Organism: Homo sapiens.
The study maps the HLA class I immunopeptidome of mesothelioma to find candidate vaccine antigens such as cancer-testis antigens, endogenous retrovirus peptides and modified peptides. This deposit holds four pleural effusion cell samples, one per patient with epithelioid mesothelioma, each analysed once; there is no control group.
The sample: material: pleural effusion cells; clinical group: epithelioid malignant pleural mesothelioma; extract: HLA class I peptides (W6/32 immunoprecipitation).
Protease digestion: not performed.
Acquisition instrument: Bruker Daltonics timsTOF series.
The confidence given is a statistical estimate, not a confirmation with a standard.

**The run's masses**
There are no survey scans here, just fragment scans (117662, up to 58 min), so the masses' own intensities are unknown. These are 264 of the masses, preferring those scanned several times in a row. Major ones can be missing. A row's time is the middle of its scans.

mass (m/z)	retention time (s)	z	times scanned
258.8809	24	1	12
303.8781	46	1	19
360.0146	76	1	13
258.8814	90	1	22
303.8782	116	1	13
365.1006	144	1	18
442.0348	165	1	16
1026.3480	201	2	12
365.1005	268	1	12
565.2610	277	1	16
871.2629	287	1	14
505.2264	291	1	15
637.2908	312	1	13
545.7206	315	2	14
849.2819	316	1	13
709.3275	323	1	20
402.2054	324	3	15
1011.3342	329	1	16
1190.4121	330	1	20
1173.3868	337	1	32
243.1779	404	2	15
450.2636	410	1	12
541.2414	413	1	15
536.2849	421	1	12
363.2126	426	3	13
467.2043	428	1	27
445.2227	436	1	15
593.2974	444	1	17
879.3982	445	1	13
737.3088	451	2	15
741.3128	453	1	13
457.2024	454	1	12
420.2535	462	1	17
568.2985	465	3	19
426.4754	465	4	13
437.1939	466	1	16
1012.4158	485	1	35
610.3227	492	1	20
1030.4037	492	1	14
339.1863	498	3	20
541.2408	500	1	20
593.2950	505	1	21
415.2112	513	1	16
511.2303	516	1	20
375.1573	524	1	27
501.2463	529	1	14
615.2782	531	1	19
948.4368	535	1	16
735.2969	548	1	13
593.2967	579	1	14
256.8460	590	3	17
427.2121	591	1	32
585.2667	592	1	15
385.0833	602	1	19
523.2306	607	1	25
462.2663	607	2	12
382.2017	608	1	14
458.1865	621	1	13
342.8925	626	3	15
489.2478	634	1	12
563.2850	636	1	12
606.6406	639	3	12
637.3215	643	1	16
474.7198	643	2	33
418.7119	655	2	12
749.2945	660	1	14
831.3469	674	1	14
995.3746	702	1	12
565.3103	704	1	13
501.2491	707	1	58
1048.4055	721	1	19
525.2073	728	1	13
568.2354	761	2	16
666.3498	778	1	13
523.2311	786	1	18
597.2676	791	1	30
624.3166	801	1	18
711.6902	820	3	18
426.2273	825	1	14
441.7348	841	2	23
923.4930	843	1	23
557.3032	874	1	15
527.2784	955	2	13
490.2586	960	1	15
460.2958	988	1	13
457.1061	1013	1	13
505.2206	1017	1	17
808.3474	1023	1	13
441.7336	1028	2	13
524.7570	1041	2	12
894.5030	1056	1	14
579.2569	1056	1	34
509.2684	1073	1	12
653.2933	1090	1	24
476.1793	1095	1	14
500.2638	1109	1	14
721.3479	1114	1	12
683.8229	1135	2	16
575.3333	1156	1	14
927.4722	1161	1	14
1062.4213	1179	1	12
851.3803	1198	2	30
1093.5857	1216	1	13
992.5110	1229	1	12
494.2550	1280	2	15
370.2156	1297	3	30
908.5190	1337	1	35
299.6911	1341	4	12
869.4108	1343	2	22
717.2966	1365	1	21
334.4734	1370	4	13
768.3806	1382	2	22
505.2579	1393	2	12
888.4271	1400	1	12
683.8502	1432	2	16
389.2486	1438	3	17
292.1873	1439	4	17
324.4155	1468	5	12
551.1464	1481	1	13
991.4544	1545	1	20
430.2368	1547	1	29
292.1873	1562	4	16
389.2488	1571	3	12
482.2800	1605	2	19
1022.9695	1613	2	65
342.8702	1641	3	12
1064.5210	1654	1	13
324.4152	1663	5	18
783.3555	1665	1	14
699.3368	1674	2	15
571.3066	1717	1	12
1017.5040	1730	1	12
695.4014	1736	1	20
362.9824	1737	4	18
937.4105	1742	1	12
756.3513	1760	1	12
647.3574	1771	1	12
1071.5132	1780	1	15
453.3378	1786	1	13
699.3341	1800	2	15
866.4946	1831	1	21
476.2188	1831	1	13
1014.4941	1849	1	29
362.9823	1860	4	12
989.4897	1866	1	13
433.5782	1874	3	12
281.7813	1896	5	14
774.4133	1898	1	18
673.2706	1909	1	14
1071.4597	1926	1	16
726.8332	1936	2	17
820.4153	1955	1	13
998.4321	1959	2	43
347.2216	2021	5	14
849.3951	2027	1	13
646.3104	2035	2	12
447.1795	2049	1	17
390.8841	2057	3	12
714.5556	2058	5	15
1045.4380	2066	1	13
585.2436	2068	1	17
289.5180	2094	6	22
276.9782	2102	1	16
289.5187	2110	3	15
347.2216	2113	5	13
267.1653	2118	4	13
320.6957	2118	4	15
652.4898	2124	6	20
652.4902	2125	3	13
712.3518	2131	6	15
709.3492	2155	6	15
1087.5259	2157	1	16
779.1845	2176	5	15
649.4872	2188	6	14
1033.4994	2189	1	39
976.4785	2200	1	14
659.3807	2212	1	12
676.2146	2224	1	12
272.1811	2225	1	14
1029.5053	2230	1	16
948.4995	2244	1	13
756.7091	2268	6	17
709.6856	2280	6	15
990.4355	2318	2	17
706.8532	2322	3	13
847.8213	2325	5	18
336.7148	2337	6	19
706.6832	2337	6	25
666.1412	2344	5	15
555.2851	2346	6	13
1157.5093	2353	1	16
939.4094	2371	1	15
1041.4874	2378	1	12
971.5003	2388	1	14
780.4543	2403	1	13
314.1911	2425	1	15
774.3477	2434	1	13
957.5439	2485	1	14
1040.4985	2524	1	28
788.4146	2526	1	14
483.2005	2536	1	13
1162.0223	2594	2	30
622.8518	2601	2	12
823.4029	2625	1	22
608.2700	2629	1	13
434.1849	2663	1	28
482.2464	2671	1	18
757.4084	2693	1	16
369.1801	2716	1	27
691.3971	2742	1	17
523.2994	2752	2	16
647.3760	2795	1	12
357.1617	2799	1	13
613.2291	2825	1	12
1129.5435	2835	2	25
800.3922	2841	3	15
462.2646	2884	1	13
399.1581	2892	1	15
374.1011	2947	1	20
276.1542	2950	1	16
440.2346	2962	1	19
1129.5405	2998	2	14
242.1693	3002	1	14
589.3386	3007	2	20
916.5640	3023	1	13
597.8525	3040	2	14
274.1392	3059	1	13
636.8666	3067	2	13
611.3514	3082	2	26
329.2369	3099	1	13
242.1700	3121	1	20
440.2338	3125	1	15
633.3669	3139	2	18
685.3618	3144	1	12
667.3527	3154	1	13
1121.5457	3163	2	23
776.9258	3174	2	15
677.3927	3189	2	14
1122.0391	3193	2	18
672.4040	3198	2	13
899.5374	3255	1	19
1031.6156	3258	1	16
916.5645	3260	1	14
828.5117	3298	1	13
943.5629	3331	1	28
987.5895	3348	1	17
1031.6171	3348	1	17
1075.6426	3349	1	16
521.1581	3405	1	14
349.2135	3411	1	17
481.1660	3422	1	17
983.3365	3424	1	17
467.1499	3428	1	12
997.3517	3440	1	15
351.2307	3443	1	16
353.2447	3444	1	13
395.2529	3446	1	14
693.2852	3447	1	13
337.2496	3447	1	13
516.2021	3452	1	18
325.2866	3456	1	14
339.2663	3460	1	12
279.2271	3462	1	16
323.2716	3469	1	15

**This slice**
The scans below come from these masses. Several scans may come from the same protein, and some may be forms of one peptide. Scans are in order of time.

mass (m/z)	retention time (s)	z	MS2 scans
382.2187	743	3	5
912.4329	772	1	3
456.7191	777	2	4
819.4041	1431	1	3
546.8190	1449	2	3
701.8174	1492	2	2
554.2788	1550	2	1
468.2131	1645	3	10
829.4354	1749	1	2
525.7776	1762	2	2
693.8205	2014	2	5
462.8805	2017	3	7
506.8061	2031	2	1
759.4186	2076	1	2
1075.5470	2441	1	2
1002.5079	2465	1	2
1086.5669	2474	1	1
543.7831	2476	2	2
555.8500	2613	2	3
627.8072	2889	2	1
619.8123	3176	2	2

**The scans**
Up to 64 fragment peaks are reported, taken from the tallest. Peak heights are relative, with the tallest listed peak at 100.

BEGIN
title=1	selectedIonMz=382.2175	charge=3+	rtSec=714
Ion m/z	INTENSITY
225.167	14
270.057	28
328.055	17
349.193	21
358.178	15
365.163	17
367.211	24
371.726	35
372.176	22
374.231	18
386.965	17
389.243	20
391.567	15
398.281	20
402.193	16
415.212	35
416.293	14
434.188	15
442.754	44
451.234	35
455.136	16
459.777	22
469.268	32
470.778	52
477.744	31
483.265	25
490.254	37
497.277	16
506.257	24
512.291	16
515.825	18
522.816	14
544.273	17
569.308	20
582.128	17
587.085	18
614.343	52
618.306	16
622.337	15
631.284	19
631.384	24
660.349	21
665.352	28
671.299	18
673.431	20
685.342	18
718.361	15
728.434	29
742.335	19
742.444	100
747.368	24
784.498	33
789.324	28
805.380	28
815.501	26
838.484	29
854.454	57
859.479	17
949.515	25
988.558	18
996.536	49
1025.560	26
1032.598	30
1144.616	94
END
Labelled peaks: y6-H2O²⁺ = 365.163, b6²⁺ = 371.726, b3 = 398.281, b8²⁺ = 470.778, b5 = 614.343, y5 = 660.349, b6 = 742.444, y6 = 747.368, y8 = 988.558
Peptide call: RLKSEKPTW (very strong, 99%)

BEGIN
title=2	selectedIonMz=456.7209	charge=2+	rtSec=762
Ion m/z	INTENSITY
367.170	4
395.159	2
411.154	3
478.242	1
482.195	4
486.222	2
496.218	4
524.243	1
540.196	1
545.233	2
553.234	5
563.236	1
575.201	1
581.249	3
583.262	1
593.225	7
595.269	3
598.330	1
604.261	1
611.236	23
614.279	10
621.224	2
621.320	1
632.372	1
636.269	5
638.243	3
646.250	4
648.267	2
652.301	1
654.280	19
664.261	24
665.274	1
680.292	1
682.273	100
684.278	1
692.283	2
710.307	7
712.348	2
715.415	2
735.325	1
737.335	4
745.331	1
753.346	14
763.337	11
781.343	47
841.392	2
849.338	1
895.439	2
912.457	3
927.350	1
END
Labelled peaks: a4 = 367.170, b4 = 395.159, internal GHTD = 411.154, b5 = 496.218, b6-H2O = 593.225, b6 = 611.236, a7 = 654.280, b7-H2O = 664.261, b7-H2O isotope = 665.274, b7 = 682.273, y7 = 712.348, a8 = 753.346, b8-H2O = 763.337, b8 = 781.343, y8 = 841.392
Peptide call: AEGHTDAVL (very strong, 99%)

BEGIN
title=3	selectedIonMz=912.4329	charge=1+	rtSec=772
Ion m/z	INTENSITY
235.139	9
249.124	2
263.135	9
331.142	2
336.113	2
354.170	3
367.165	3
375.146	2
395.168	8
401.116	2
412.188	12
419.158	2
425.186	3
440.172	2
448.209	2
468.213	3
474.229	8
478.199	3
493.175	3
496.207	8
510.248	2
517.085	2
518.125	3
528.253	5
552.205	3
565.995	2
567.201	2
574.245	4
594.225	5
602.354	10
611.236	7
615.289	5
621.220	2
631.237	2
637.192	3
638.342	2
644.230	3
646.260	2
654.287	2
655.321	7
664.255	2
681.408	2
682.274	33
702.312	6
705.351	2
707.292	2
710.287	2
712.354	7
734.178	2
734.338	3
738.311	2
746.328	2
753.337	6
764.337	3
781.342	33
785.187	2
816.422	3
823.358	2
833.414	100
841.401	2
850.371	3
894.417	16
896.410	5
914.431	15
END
The same neutral mass as scan 2, in a different charge state and at about the same time. Shared peaks include that scan's b4, b5, b6, b7, b8, y7 and y8.
Labelled peaks: a4 = 367.165, b4 = 395.168, a5 = 468.213, b5-H2O = 478.199, b5 = 496.207, b6 = 611.236, a7 = 654.287, y6 = 655.321, b7-H2O = 664.255, b7 = 682.274, y7 = 712.354, a8 = 753.337, b8 = 781.342, y8 = 841.401, precursor-H2O = 894.417
Peptide call: AEGHTDAVL (very strong, 99%)

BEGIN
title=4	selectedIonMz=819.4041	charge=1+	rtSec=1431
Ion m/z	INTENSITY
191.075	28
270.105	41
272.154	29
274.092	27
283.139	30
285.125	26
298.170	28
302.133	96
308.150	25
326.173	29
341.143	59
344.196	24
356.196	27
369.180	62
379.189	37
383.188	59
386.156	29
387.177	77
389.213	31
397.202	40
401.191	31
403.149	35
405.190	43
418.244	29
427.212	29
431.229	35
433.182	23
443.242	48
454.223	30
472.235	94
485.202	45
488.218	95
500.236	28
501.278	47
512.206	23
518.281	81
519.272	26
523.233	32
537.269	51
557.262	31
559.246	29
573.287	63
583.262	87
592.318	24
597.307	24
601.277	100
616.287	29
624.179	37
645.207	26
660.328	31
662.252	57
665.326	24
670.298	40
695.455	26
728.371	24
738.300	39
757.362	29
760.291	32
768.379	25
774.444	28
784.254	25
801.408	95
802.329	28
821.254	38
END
Labelled peaks: internal TLG = 272.154, b3 = 302.133, y4-H2O = 387.177, b4-H2O = 397.202, y4 = 405.190, b5-H2O = 454.223, b5 = 472.235, y5 = 518.281, a6 = 573.287, b6-H2O = 583.262, b6 = 601.277, b7-H2O = 670.298, precursor-H2O = 801.408
Peptide call: AETLGESL (weak, 55%); else TAELGETV (very weak, 35%)

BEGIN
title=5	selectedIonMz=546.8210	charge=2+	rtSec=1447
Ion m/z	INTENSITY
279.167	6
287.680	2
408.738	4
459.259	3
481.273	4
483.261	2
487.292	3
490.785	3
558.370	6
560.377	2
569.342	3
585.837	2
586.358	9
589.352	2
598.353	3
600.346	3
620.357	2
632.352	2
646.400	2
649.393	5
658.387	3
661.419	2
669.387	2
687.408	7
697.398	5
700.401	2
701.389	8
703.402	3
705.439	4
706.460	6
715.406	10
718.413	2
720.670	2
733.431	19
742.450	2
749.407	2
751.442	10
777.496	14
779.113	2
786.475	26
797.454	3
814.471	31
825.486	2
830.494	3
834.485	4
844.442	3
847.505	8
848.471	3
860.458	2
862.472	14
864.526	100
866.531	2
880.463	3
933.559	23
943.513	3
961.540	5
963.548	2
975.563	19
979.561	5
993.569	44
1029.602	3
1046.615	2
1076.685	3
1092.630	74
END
Labelled peaks: y2 = 279.167, b8²⁺ = 481.273, b5 = 600.346, y5 = 649.393, b6 = 701.389, y6 = 777.496, a7 = 786.475, b7-NH3 = 797.454, b7 = 814.471, y7-NH3 = 847.505, y7 = 864.526, b8-H2O = 943.513, b8 = 961.540, y8-H2O = 975.563, y8 = 993.569, precursor = 1092.630
Peptide call: VESKRTIFL (very strong, 99%)

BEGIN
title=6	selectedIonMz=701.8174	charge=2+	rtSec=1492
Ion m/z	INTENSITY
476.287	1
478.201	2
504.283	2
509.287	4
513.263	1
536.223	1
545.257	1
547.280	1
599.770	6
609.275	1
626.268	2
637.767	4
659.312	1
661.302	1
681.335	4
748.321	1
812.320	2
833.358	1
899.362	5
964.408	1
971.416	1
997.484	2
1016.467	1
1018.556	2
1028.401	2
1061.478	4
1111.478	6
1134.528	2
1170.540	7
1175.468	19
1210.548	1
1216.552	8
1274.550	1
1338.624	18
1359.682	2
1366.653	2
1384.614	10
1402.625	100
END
Labelled peaks: a4 = 476.287, b4 = 504.283, b9²⁺ = 599.770, y4 = 626.268, y9²⁺ = 637.767, y5-CH4SO = 748.321, y5 = 812.320, y6 = 899.362, y7-CH4SO = 964.408, b8-CH4SO = 997.484, y7 = 1028.401, b8 = 1061.478, y8-CH4SO = 1111.478, y8 = 1175.468, y9-CH4SO = 1210.548, y9 = 1274.550, precursor = 1402.625
Peptide call: KVFESWM[+15.9949]HHW (very strong, 98%)

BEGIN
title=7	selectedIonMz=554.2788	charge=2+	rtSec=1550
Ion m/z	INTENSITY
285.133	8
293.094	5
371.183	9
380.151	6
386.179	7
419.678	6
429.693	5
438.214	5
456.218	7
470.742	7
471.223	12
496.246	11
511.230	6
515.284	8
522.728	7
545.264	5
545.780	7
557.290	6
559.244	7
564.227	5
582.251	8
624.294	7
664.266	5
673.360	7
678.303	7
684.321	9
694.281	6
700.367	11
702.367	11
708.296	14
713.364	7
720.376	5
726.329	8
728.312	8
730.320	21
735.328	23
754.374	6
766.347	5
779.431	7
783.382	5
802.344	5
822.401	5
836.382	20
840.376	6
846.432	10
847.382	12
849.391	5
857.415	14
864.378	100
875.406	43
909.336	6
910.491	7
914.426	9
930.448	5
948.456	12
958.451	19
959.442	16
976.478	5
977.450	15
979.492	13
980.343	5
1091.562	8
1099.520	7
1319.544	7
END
Labelled peaks: b3 = 371.183, precursor-H2O²⁺ = 545.264, precursor-NH3²⁺ = 545.780, y5 = 624.294, a8 = 948.456, b8-H2O = 958.451, b8-NH3 = 959.442, b8 = 976.478, y8 = 979.492
Peptide call: QEIIYEEAL (strong, 85%)

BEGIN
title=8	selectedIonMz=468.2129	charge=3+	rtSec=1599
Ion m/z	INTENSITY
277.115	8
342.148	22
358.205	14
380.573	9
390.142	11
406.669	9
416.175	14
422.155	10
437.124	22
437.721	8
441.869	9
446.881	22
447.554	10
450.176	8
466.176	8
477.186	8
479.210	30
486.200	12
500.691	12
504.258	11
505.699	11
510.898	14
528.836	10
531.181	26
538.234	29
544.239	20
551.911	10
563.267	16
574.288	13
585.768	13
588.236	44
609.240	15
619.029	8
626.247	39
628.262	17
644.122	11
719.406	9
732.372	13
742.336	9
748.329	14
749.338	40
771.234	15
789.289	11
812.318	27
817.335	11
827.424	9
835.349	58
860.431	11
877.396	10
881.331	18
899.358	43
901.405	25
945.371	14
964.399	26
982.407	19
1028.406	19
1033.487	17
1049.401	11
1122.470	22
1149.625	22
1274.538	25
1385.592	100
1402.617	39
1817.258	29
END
The same neutral mass as scan 6, at another charge, but 2 min later. The peaks in common include that scan's y5, y6, y7 and y9.
Labelled peaks: y2 = 342.148, b3-NH3 = 358.205, y5²⁺ = 406.669, internal M[+15.9949]HH = 422.155, precursor-CH4SO³⁺ = 446.881, y6²⁺ = 450.176, y3 = 479.210, y7-H2O²⁺ = 505.699, b5-NH3 = 574.288, y8²⁺ = 588.236, y4 = 626.247, y5-CH4SO = 748.329, y5 = 812.318, y6-CH4SO = 835.349, b7-CH4SO = 860.431, y6-H2O = 881.331, y6 = 899.358, y7-CH4SO = 964.399, y7 = 1028.406, y9 = 1274.538, precursor = 1402.617
Peptide call: KVFESWM[+15.9949]HHW (very strong, 99%)

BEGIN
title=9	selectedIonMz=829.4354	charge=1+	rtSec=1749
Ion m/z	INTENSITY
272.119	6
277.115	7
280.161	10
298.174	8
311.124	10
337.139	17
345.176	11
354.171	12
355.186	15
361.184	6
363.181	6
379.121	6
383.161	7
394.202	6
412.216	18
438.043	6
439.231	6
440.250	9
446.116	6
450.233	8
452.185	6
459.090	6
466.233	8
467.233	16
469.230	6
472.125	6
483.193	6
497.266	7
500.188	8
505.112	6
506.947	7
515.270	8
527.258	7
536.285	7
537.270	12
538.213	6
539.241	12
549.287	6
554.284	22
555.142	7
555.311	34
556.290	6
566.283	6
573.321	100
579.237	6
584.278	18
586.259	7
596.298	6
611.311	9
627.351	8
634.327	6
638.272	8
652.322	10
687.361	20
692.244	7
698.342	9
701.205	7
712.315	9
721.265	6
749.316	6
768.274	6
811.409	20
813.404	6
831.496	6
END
Labelled peaks: internal PLS-H2O = 280.161, internal PLS = 298.174, y4-H2O = 345.176, b4 = 354.171, y4 = 363.181, internal NPLS = 412.216, b5-NH3 = 450.233, b6-H2O = 536.285, b6-NH3 = 537.270, b6 = 554.284, y6-H2O = 555.311, y6 = 573.321, b7 = 611.311, y7 = 687.361, b8 = 698.342, precursor-H2O = 811.409
Peptide call: AANPLSGSL (very strong, 99%)

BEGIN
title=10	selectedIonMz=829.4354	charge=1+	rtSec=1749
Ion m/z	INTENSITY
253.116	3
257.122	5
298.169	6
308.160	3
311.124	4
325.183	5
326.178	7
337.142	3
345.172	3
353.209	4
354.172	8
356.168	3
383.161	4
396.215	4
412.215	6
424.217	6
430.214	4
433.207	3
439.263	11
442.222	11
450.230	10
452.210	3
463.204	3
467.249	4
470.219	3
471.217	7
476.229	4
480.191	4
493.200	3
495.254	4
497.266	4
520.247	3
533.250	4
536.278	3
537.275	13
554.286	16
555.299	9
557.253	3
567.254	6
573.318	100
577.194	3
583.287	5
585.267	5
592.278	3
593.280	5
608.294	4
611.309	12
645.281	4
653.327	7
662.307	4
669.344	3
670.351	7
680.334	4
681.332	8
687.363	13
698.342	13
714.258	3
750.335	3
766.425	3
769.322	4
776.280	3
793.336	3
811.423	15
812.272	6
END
The same precursor as scan 9 and at about the same time. Shared peaks include scan 9's b4, b6, b7, b8, y6 and y7.
Labelled peaks: b3 = 257.122, internal PLS = 298.169, internal NPL = 325.183, a4 = 326.178, b4-NH3 = 337.142, y4-H2O = 345.172, b4 = 354.172, internal ANPL = 396.215, internal NPLS = 412.215, a5 = 439.263, internal PLSGS = 442.222, b5-NH3 = 450.230, b5 = 467.249, b6-H2O = 536.278, b6 = 554.286, y6-H2O = 555.299, y6 = 573.318, b7 = 611.309, y7-H2O = 669.344, a8 = 670.351, b8-H2O = 680.334, y7 = 687.363, b8 = 698.342, precursor-H2O = 811.423
Peptide call: AANPLSGSL (very strong, 99%)

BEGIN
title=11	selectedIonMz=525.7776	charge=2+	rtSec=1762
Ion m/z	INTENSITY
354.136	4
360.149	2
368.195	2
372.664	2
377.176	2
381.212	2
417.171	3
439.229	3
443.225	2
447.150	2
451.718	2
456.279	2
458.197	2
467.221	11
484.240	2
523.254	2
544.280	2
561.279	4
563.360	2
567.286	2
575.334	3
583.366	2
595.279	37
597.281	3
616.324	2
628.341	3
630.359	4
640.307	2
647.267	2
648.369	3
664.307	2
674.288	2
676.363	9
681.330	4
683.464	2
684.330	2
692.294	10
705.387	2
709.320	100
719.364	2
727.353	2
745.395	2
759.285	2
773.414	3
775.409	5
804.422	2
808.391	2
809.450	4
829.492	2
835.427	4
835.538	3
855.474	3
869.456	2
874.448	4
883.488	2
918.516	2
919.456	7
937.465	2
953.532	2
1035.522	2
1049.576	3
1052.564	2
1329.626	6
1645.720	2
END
Labelled peaks: b3 = 354.136, a4 = 439.229, internal SLQN = 443.225, b8-NH3²⁺ = 451.718, y4 = 456.279, b4 = 467.221, a5 = 567.286, b5 = 595.279, a6 = 681.330, b6-NH3 = 692.294, b6 = 709.320, b8 = 919.456
Peptide call: HESLQNPLL (very strong, 99%)

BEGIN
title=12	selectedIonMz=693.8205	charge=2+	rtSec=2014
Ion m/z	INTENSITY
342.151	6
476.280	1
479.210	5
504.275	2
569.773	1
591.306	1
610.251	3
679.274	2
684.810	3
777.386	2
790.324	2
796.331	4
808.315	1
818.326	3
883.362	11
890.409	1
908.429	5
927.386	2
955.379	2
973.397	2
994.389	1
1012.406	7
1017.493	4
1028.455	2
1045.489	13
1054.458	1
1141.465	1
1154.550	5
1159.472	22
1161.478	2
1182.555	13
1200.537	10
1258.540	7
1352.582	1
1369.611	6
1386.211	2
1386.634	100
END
Against scan 8, the neutral mass is about 15.99 Da lighter. The peaks in common include scan 8's y2 and y3. Moved by the same mass: that scan's y4 to 610.251, y5 to 796.331, y6 to 883.362, y7 to 1012.406, y9 to 1258.540.
Labelled peaks: y2 = 342.151, a4 = 476.280, y3 = 479.210, b4 = 504.275, b5 = 591.306, y4 = 610.251, precursor-H2O²⁺ = 684.810, b6 = 777.386, y5 = 796.331, y6 = 883.362, b7-H2O = 890.409, b7 = 908.429, y7-H2O = 994.389, y7 = 1012.406, a8 = 1017.493, b8-NH3 = 1028.455, b8 = 1045.489, y8-H2O = 1141.465, a9 = 1154.550, y8 = 1159.472, b9 = 1182.555, y9 = 1258.540, precursor = 1386.634
Peptide call: KVFESWMHHW (very strong, 99%)

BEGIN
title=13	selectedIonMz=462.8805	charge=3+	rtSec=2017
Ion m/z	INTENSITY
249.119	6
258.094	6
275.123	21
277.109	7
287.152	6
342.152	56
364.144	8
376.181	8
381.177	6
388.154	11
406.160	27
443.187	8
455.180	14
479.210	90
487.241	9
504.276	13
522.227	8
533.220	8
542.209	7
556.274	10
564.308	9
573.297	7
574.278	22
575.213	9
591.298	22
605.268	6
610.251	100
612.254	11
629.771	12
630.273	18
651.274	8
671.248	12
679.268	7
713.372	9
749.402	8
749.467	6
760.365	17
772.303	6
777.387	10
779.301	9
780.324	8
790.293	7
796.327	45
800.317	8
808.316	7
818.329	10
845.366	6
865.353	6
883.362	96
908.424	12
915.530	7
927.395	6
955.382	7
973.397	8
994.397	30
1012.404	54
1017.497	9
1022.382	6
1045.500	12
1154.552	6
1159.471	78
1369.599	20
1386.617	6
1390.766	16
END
The same neutral mass as scan 12, in a different charge state and at about the same time. Shared peaks include that scan's b7, y2, y3, y4, y5, y6, y7 and y8.
Labelled peaks: internal HH = 275.123, b5-H2O²⁺ = 287.152, y2 = 342.152, internal FES = 364.144, internal VFE = 376.181, internal MHH = 406.160, internal WMH = 455.180, y3 = 479.210, b4 = 504.276, internal SWMH = 542.209, b5-H2O = 573.297, b5-NH3 = 574.278, y4 = 610.251, y9²⁺ = 629.771, a6 = 749.402, b6-NH3 = 760.365, b6 = 777.387, y5 = 796.327, y6-H2O = 865.353, y6 = 883.362, b7 = 908.424, y7-H2O = 994.397, y7 = 1012.404, y8 = 1159.471, precursor = 1386.617
Peptide call: KVFESWMHHW (very strong, 99%)

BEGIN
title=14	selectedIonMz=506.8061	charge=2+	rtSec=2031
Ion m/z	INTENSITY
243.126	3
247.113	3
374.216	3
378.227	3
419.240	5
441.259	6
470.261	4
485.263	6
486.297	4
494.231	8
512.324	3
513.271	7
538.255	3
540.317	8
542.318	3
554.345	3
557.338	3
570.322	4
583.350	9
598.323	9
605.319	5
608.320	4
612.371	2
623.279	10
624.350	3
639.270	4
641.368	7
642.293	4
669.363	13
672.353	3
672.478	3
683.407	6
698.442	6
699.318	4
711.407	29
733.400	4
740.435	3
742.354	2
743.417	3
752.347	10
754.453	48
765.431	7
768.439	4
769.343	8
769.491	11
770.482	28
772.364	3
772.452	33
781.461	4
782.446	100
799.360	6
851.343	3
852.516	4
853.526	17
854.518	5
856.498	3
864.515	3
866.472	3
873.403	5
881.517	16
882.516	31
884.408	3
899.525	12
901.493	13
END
Labelled peaks: b2 = 243.126, b8²⁺ = 441.259, b4 = 470.261, b5 = 583.350, a6 = 683.407, b6 = 711.407, a7 = 754.453, b7-NH3 = 765.431, y7 = 770.482, b7 = 782.446, a8 = 853.526, a8 isotope = 854.518, b8 = 881.517, y8 = 899.525
Peptide call: LEARLQAVL (very strong, 99%)

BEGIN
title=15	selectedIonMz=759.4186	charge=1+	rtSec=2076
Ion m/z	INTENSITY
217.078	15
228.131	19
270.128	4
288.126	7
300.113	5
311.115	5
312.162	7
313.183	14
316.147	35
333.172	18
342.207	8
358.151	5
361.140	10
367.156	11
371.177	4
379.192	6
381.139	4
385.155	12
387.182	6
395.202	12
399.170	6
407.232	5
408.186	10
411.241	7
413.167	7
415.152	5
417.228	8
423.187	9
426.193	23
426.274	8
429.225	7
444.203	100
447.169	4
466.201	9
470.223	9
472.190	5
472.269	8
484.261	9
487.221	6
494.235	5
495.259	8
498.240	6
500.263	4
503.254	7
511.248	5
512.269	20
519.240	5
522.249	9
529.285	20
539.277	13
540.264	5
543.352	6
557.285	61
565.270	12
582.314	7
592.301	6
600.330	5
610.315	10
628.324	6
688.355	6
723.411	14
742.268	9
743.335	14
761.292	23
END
Labelled peaks: b2 = 217.078, internal QIA = 313.183, b3 = 316.147, b4-H2O = 426.193, b4 = 444.203, a5 = 529.285, b5-H2O = 539.277, b5-NH3 = 540.264, y5 = 543.352, b5 = 557.285, a6 = 600.330, b6-H2O = 610.315, b6 = 628.324
Peptide call: SEVQIAL (very weak, 30%); else TDVQLAI (very weak, 30%); else DTVAGLAL (very weak, 20%)

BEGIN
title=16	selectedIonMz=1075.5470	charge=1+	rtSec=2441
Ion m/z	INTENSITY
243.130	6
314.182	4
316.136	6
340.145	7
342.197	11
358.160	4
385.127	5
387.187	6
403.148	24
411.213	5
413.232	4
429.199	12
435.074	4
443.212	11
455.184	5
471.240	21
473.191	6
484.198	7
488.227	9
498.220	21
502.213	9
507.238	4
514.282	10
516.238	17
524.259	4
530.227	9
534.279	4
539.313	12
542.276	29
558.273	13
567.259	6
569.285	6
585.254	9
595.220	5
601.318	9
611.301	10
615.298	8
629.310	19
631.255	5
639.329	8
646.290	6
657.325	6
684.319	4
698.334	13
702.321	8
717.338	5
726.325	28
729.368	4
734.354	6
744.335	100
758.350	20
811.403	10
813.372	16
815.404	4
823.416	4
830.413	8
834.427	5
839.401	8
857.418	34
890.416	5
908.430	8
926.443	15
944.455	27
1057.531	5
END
Labelled peaks: b2 = 243.130, internal EVE-H2O = 340.145, b3 = 342.197, internal EVE = 358.160, internal VEAS = 387.187, internal EASD = 403.148, internal EVEA = 429.199, b4 = 471.240, a5 = 514.282, b5-H2O = 524.259, y5 = 534.279, b5 = 542.276, a6 = 601.318, b6-H2O = 611.301, b6 = 629.310, b7-H2O = 726.325, y7 = 734.354, b7 = 744.335, y8-H2O = 815.404, b8-H2O = 839.401, b8 = 857.418, b9-H2O = 926.443, b9 = 944.455, precursor-H2O = 1057.531
Peptide call: IEVEASDLSL (very strong, 99%)

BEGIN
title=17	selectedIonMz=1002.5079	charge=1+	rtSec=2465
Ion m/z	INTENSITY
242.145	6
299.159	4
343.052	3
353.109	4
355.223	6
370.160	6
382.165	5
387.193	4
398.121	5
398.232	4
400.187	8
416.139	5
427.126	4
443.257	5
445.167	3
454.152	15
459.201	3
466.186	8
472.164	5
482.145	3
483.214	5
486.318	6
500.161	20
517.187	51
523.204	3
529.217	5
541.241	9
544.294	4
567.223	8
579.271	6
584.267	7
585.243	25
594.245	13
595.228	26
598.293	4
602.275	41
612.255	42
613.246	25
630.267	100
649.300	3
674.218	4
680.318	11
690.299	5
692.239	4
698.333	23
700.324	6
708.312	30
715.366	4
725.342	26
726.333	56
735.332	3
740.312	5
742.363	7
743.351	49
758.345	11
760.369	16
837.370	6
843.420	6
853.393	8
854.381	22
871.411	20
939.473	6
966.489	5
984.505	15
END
Labelled peaks: y2-H2O = 242.145, internal GNIL = 398.232, internal EDGN = 416.139, y4 = 486.318, b5-NH3 = 500.161, b5 = 517.187, a6 = 602.275, b6-H2O = 612.255, b6-NH3 = 613.246, b6 = 630.267, a7 = 715.366, b7-H2O = 725.342, b7-NH3 = 726.333, b7 = 743.351, a8 = 843.420, b8-H2O = 853.393, b8-NH3 = 854.381, b8 = 871.411, precursor-H2O = 984.505
Peptide call: TEDGNILQL (strong, 95%)

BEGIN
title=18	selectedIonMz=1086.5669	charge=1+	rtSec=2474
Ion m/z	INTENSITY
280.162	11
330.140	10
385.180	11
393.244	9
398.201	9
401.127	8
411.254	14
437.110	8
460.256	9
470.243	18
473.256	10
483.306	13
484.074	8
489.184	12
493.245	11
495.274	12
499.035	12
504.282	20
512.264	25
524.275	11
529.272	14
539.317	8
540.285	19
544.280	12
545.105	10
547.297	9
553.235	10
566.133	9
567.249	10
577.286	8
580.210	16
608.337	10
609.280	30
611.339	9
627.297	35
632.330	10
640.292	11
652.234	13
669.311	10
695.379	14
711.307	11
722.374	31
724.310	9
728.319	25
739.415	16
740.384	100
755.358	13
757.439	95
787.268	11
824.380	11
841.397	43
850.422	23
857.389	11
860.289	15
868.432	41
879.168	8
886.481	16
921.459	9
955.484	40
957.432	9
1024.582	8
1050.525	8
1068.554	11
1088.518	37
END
Labelled peaks: b3 = 330.140, internal PLSI = 411.254, a5 = 512.264, internal PLSIQ = 539.317, b5 = 540.285, y5 = 547.297, b6-H2O = 609.280, b6 = 627.297, b7-H2O = 722.374, y7-H2O = 739.415, b7 = 740.384, y7 = 757.439, b8-H2O = 850.422, b8 = 868.432, y8 = 886.481, b9 = 955.484, precursor-H2O = 1068.554
Peptide call: AEEPLSIQSL (very strong, 99%)

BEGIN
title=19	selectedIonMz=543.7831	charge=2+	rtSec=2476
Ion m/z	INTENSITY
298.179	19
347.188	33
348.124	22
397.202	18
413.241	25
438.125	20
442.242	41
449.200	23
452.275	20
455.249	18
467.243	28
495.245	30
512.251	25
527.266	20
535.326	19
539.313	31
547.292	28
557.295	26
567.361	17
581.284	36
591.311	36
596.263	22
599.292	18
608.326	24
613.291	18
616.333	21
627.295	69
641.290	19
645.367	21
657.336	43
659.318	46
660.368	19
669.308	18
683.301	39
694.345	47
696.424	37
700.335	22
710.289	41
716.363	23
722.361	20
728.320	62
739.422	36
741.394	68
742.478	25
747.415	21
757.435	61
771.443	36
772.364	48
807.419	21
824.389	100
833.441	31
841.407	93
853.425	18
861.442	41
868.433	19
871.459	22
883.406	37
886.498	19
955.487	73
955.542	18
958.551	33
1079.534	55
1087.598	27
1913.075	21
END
Same neutral mass as scan 18, in a different charge state and at about the same time. Shared peaks include that scan's b6, b8, b9, y5, y7 and y8.
Labelled peaks: y3 = 347.188, y5 = 547.292, a6 = 599.292, b6 = 627.295, y6 = 660.368, b7-H2O = 722.361, y7-H2O = 739.422, y7 = 757.435, b8 = 868.433, y8 = 886.498, b9 = 955.487
Peptide call: AEEPLSIQSL (very strong, 99%)

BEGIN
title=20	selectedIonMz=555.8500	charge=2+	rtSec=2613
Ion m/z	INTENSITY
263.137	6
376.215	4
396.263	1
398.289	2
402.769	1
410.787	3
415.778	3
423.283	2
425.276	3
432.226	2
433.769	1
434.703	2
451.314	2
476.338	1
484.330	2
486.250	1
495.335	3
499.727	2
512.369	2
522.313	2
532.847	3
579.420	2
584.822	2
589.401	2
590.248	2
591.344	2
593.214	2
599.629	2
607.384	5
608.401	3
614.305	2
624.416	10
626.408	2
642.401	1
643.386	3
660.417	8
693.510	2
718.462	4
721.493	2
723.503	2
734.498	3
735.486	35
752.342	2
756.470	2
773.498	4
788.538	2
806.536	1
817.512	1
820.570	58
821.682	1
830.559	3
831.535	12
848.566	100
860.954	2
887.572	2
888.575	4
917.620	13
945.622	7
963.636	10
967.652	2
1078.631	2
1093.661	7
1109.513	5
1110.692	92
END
Labelled peaks: y2 = 263.137, y3 = 376.215, internal LRK = 398.289, b7-H2O²⁺ = 415.778, internal RKLP = 495.335, b5 = 607.384, y5-NH3 = 643.386, y5 = 660.417, b6-NH3 = 718.462, b6 = 735.486, y6-NH3 = 756.470, y6 = 773.498, a7 = 820.570, b7-H2O = 830.559, b7-NH3 = 831.535, b7 = 848.566, a8 = 917.620, b8 = 945.622, precursor = 1110.692
Peptide call: [-17.0265]-QLLLRKLPF (very strong, 99%)

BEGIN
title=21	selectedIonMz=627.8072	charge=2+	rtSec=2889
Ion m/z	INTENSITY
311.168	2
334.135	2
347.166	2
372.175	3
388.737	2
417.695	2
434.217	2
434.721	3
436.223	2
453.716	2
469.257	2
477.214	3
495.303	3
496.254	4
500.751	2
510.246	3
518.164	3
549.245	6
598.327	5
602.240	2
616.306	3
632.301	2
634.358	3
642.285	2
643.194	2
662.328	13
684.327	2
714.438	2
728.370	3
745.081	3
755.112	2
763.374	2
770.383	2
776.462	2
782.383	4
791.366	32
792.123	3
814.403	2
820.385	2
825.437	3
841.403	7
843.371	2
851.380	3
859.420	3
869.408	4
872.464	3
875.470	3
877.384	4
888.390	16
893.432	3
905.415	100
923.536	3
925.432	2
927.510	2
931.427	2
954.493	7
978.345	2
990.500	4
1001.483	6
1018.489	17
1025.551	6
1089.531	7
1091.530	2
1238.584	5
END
Labelled peaks: a3 = 434.217, b8-H2O²⁺ = 500.751, b4 = 549.245, b5-CH4SO = 598.327, b5 = 662.328, a6 = 763.374, b6 = 791.366, b7-CH4SO = 841.403, b7-NH3 = 888.390, b7 = 905.415, b8-CH4SO = 954.493, a8 = 990.500, b8-NH3 = 1001.483, b8 = 1018.489, b9 = 1089.531
Peptide call: KM[+15.9949]WSIENIAF (very strong, 98%)

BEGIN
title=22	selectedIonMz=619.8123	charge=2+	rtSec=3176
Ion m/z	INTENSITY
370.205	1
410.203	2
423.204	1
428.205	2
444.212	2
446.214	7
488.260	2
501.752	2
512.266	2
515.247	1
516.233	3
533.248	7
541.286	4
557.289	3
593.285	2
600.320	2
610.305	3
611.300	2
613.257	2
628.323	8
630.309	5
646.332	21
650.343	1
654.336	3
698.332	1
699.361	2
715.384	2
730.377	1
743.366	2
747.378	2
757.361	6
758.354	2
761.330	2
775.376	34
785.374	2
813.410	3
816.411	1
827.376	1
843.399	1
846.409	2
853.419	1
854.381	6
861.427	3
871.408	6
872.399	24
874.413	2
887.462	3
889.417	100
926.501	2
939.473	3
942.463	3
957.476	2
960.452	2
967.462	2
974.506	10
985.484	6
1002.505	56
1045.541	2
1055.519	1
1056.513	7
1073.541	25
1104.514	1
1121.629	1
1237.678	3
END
Relative to scan 21, the neutral mass is about 15.99 Da lighter. Moved by the same mass: that scan's b4 to 533.248, b5 to 646.332, b6 to 775.376, b7 to 889.417, b8 to 1002.505.
Labelled peaks: b3-H2O = 428.205, b3 = 446.214, b8²⁺ = 501.752, b4-H2O = 515.247, b4-NH3 = 516.233, b4 = 533.248, y5 = 593.285, precursor-NH3²⁺ = 611.300, b5-H2O = 628.323, b5 = 646.332, a6 = 747.378, b6-H2O = 757.361, b6-NH3 = 758.354, b6 = 775.376, a7 = 861.427, b7-H2O = 871.408, b7-NH3 = 872.399, b7 = 889.417, a8 = 974.506, b8-NH3 = 985.484, b8 = 1002.505, a9 = 1045.541, b9-H2O = 1055.519, b9-NH3 = 1056.513, b9 = 1073.541
Peptide call: KMWSIENIAF (very strong, 99%)

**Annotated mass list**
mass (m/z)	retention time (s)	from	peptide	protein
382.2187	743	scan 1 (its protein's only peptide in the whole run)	RLKSEKPTW	ZDHHC7 (rests on one peptide)
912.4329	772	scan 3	AEGHTDAVL	PWP1
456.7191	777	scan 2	AEGHTDAVL	PWP1
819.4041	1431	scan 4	AETLGESL (uncertain)	PWP1, if the peptide is right
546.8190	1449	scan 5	VESKRTIFL	TSNAX
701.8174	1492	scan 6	KVFESWM[+15.9949]HHW	CD74
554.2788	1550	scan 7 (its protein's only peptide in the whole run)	QEIIYEEAL	WDR87 (rests on one peptide)
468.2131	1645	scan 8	KVFESWM[+15.9949]HHW	CD74
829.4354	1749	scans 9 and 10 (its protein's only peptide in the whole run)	AANPLSGSL	FOXF1 (rests on one peptide)
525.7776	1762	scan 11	HESLQNPLL	ZNF106
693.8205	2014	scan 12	KVFESWMHHW	CD74
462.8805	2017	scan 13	KVFESWMHHW	CD74
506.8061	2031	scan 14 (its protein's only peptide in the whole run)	LEARLQAVL	ATF6B (rests on one peptide)
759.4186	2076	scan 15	SEVQIAL (only a guess)	-
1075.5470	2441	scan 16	IEVEASDLSL	DCAF8
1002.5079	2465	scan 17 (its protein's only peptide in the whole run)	TEDGNILQL	MLH1 (rests on one peptide)
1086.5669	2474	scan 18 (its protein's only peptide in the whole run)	AEEPLSIQSL	BBS1 (rests on one peptide)
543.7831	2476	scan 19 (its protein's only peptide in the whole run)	AEEPLSIQSL	BBS1 (rests on one peptide)
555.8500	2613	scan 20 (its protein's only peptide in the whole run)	[-17.0265]-QLLLRKLPF	H3Y1 (or a close relative) (rests on one peptide)
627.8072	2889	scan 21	KM[+15.9949]WSIENIAF	NAMPT
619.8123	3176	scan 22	KMWSIENIAF	NAMPT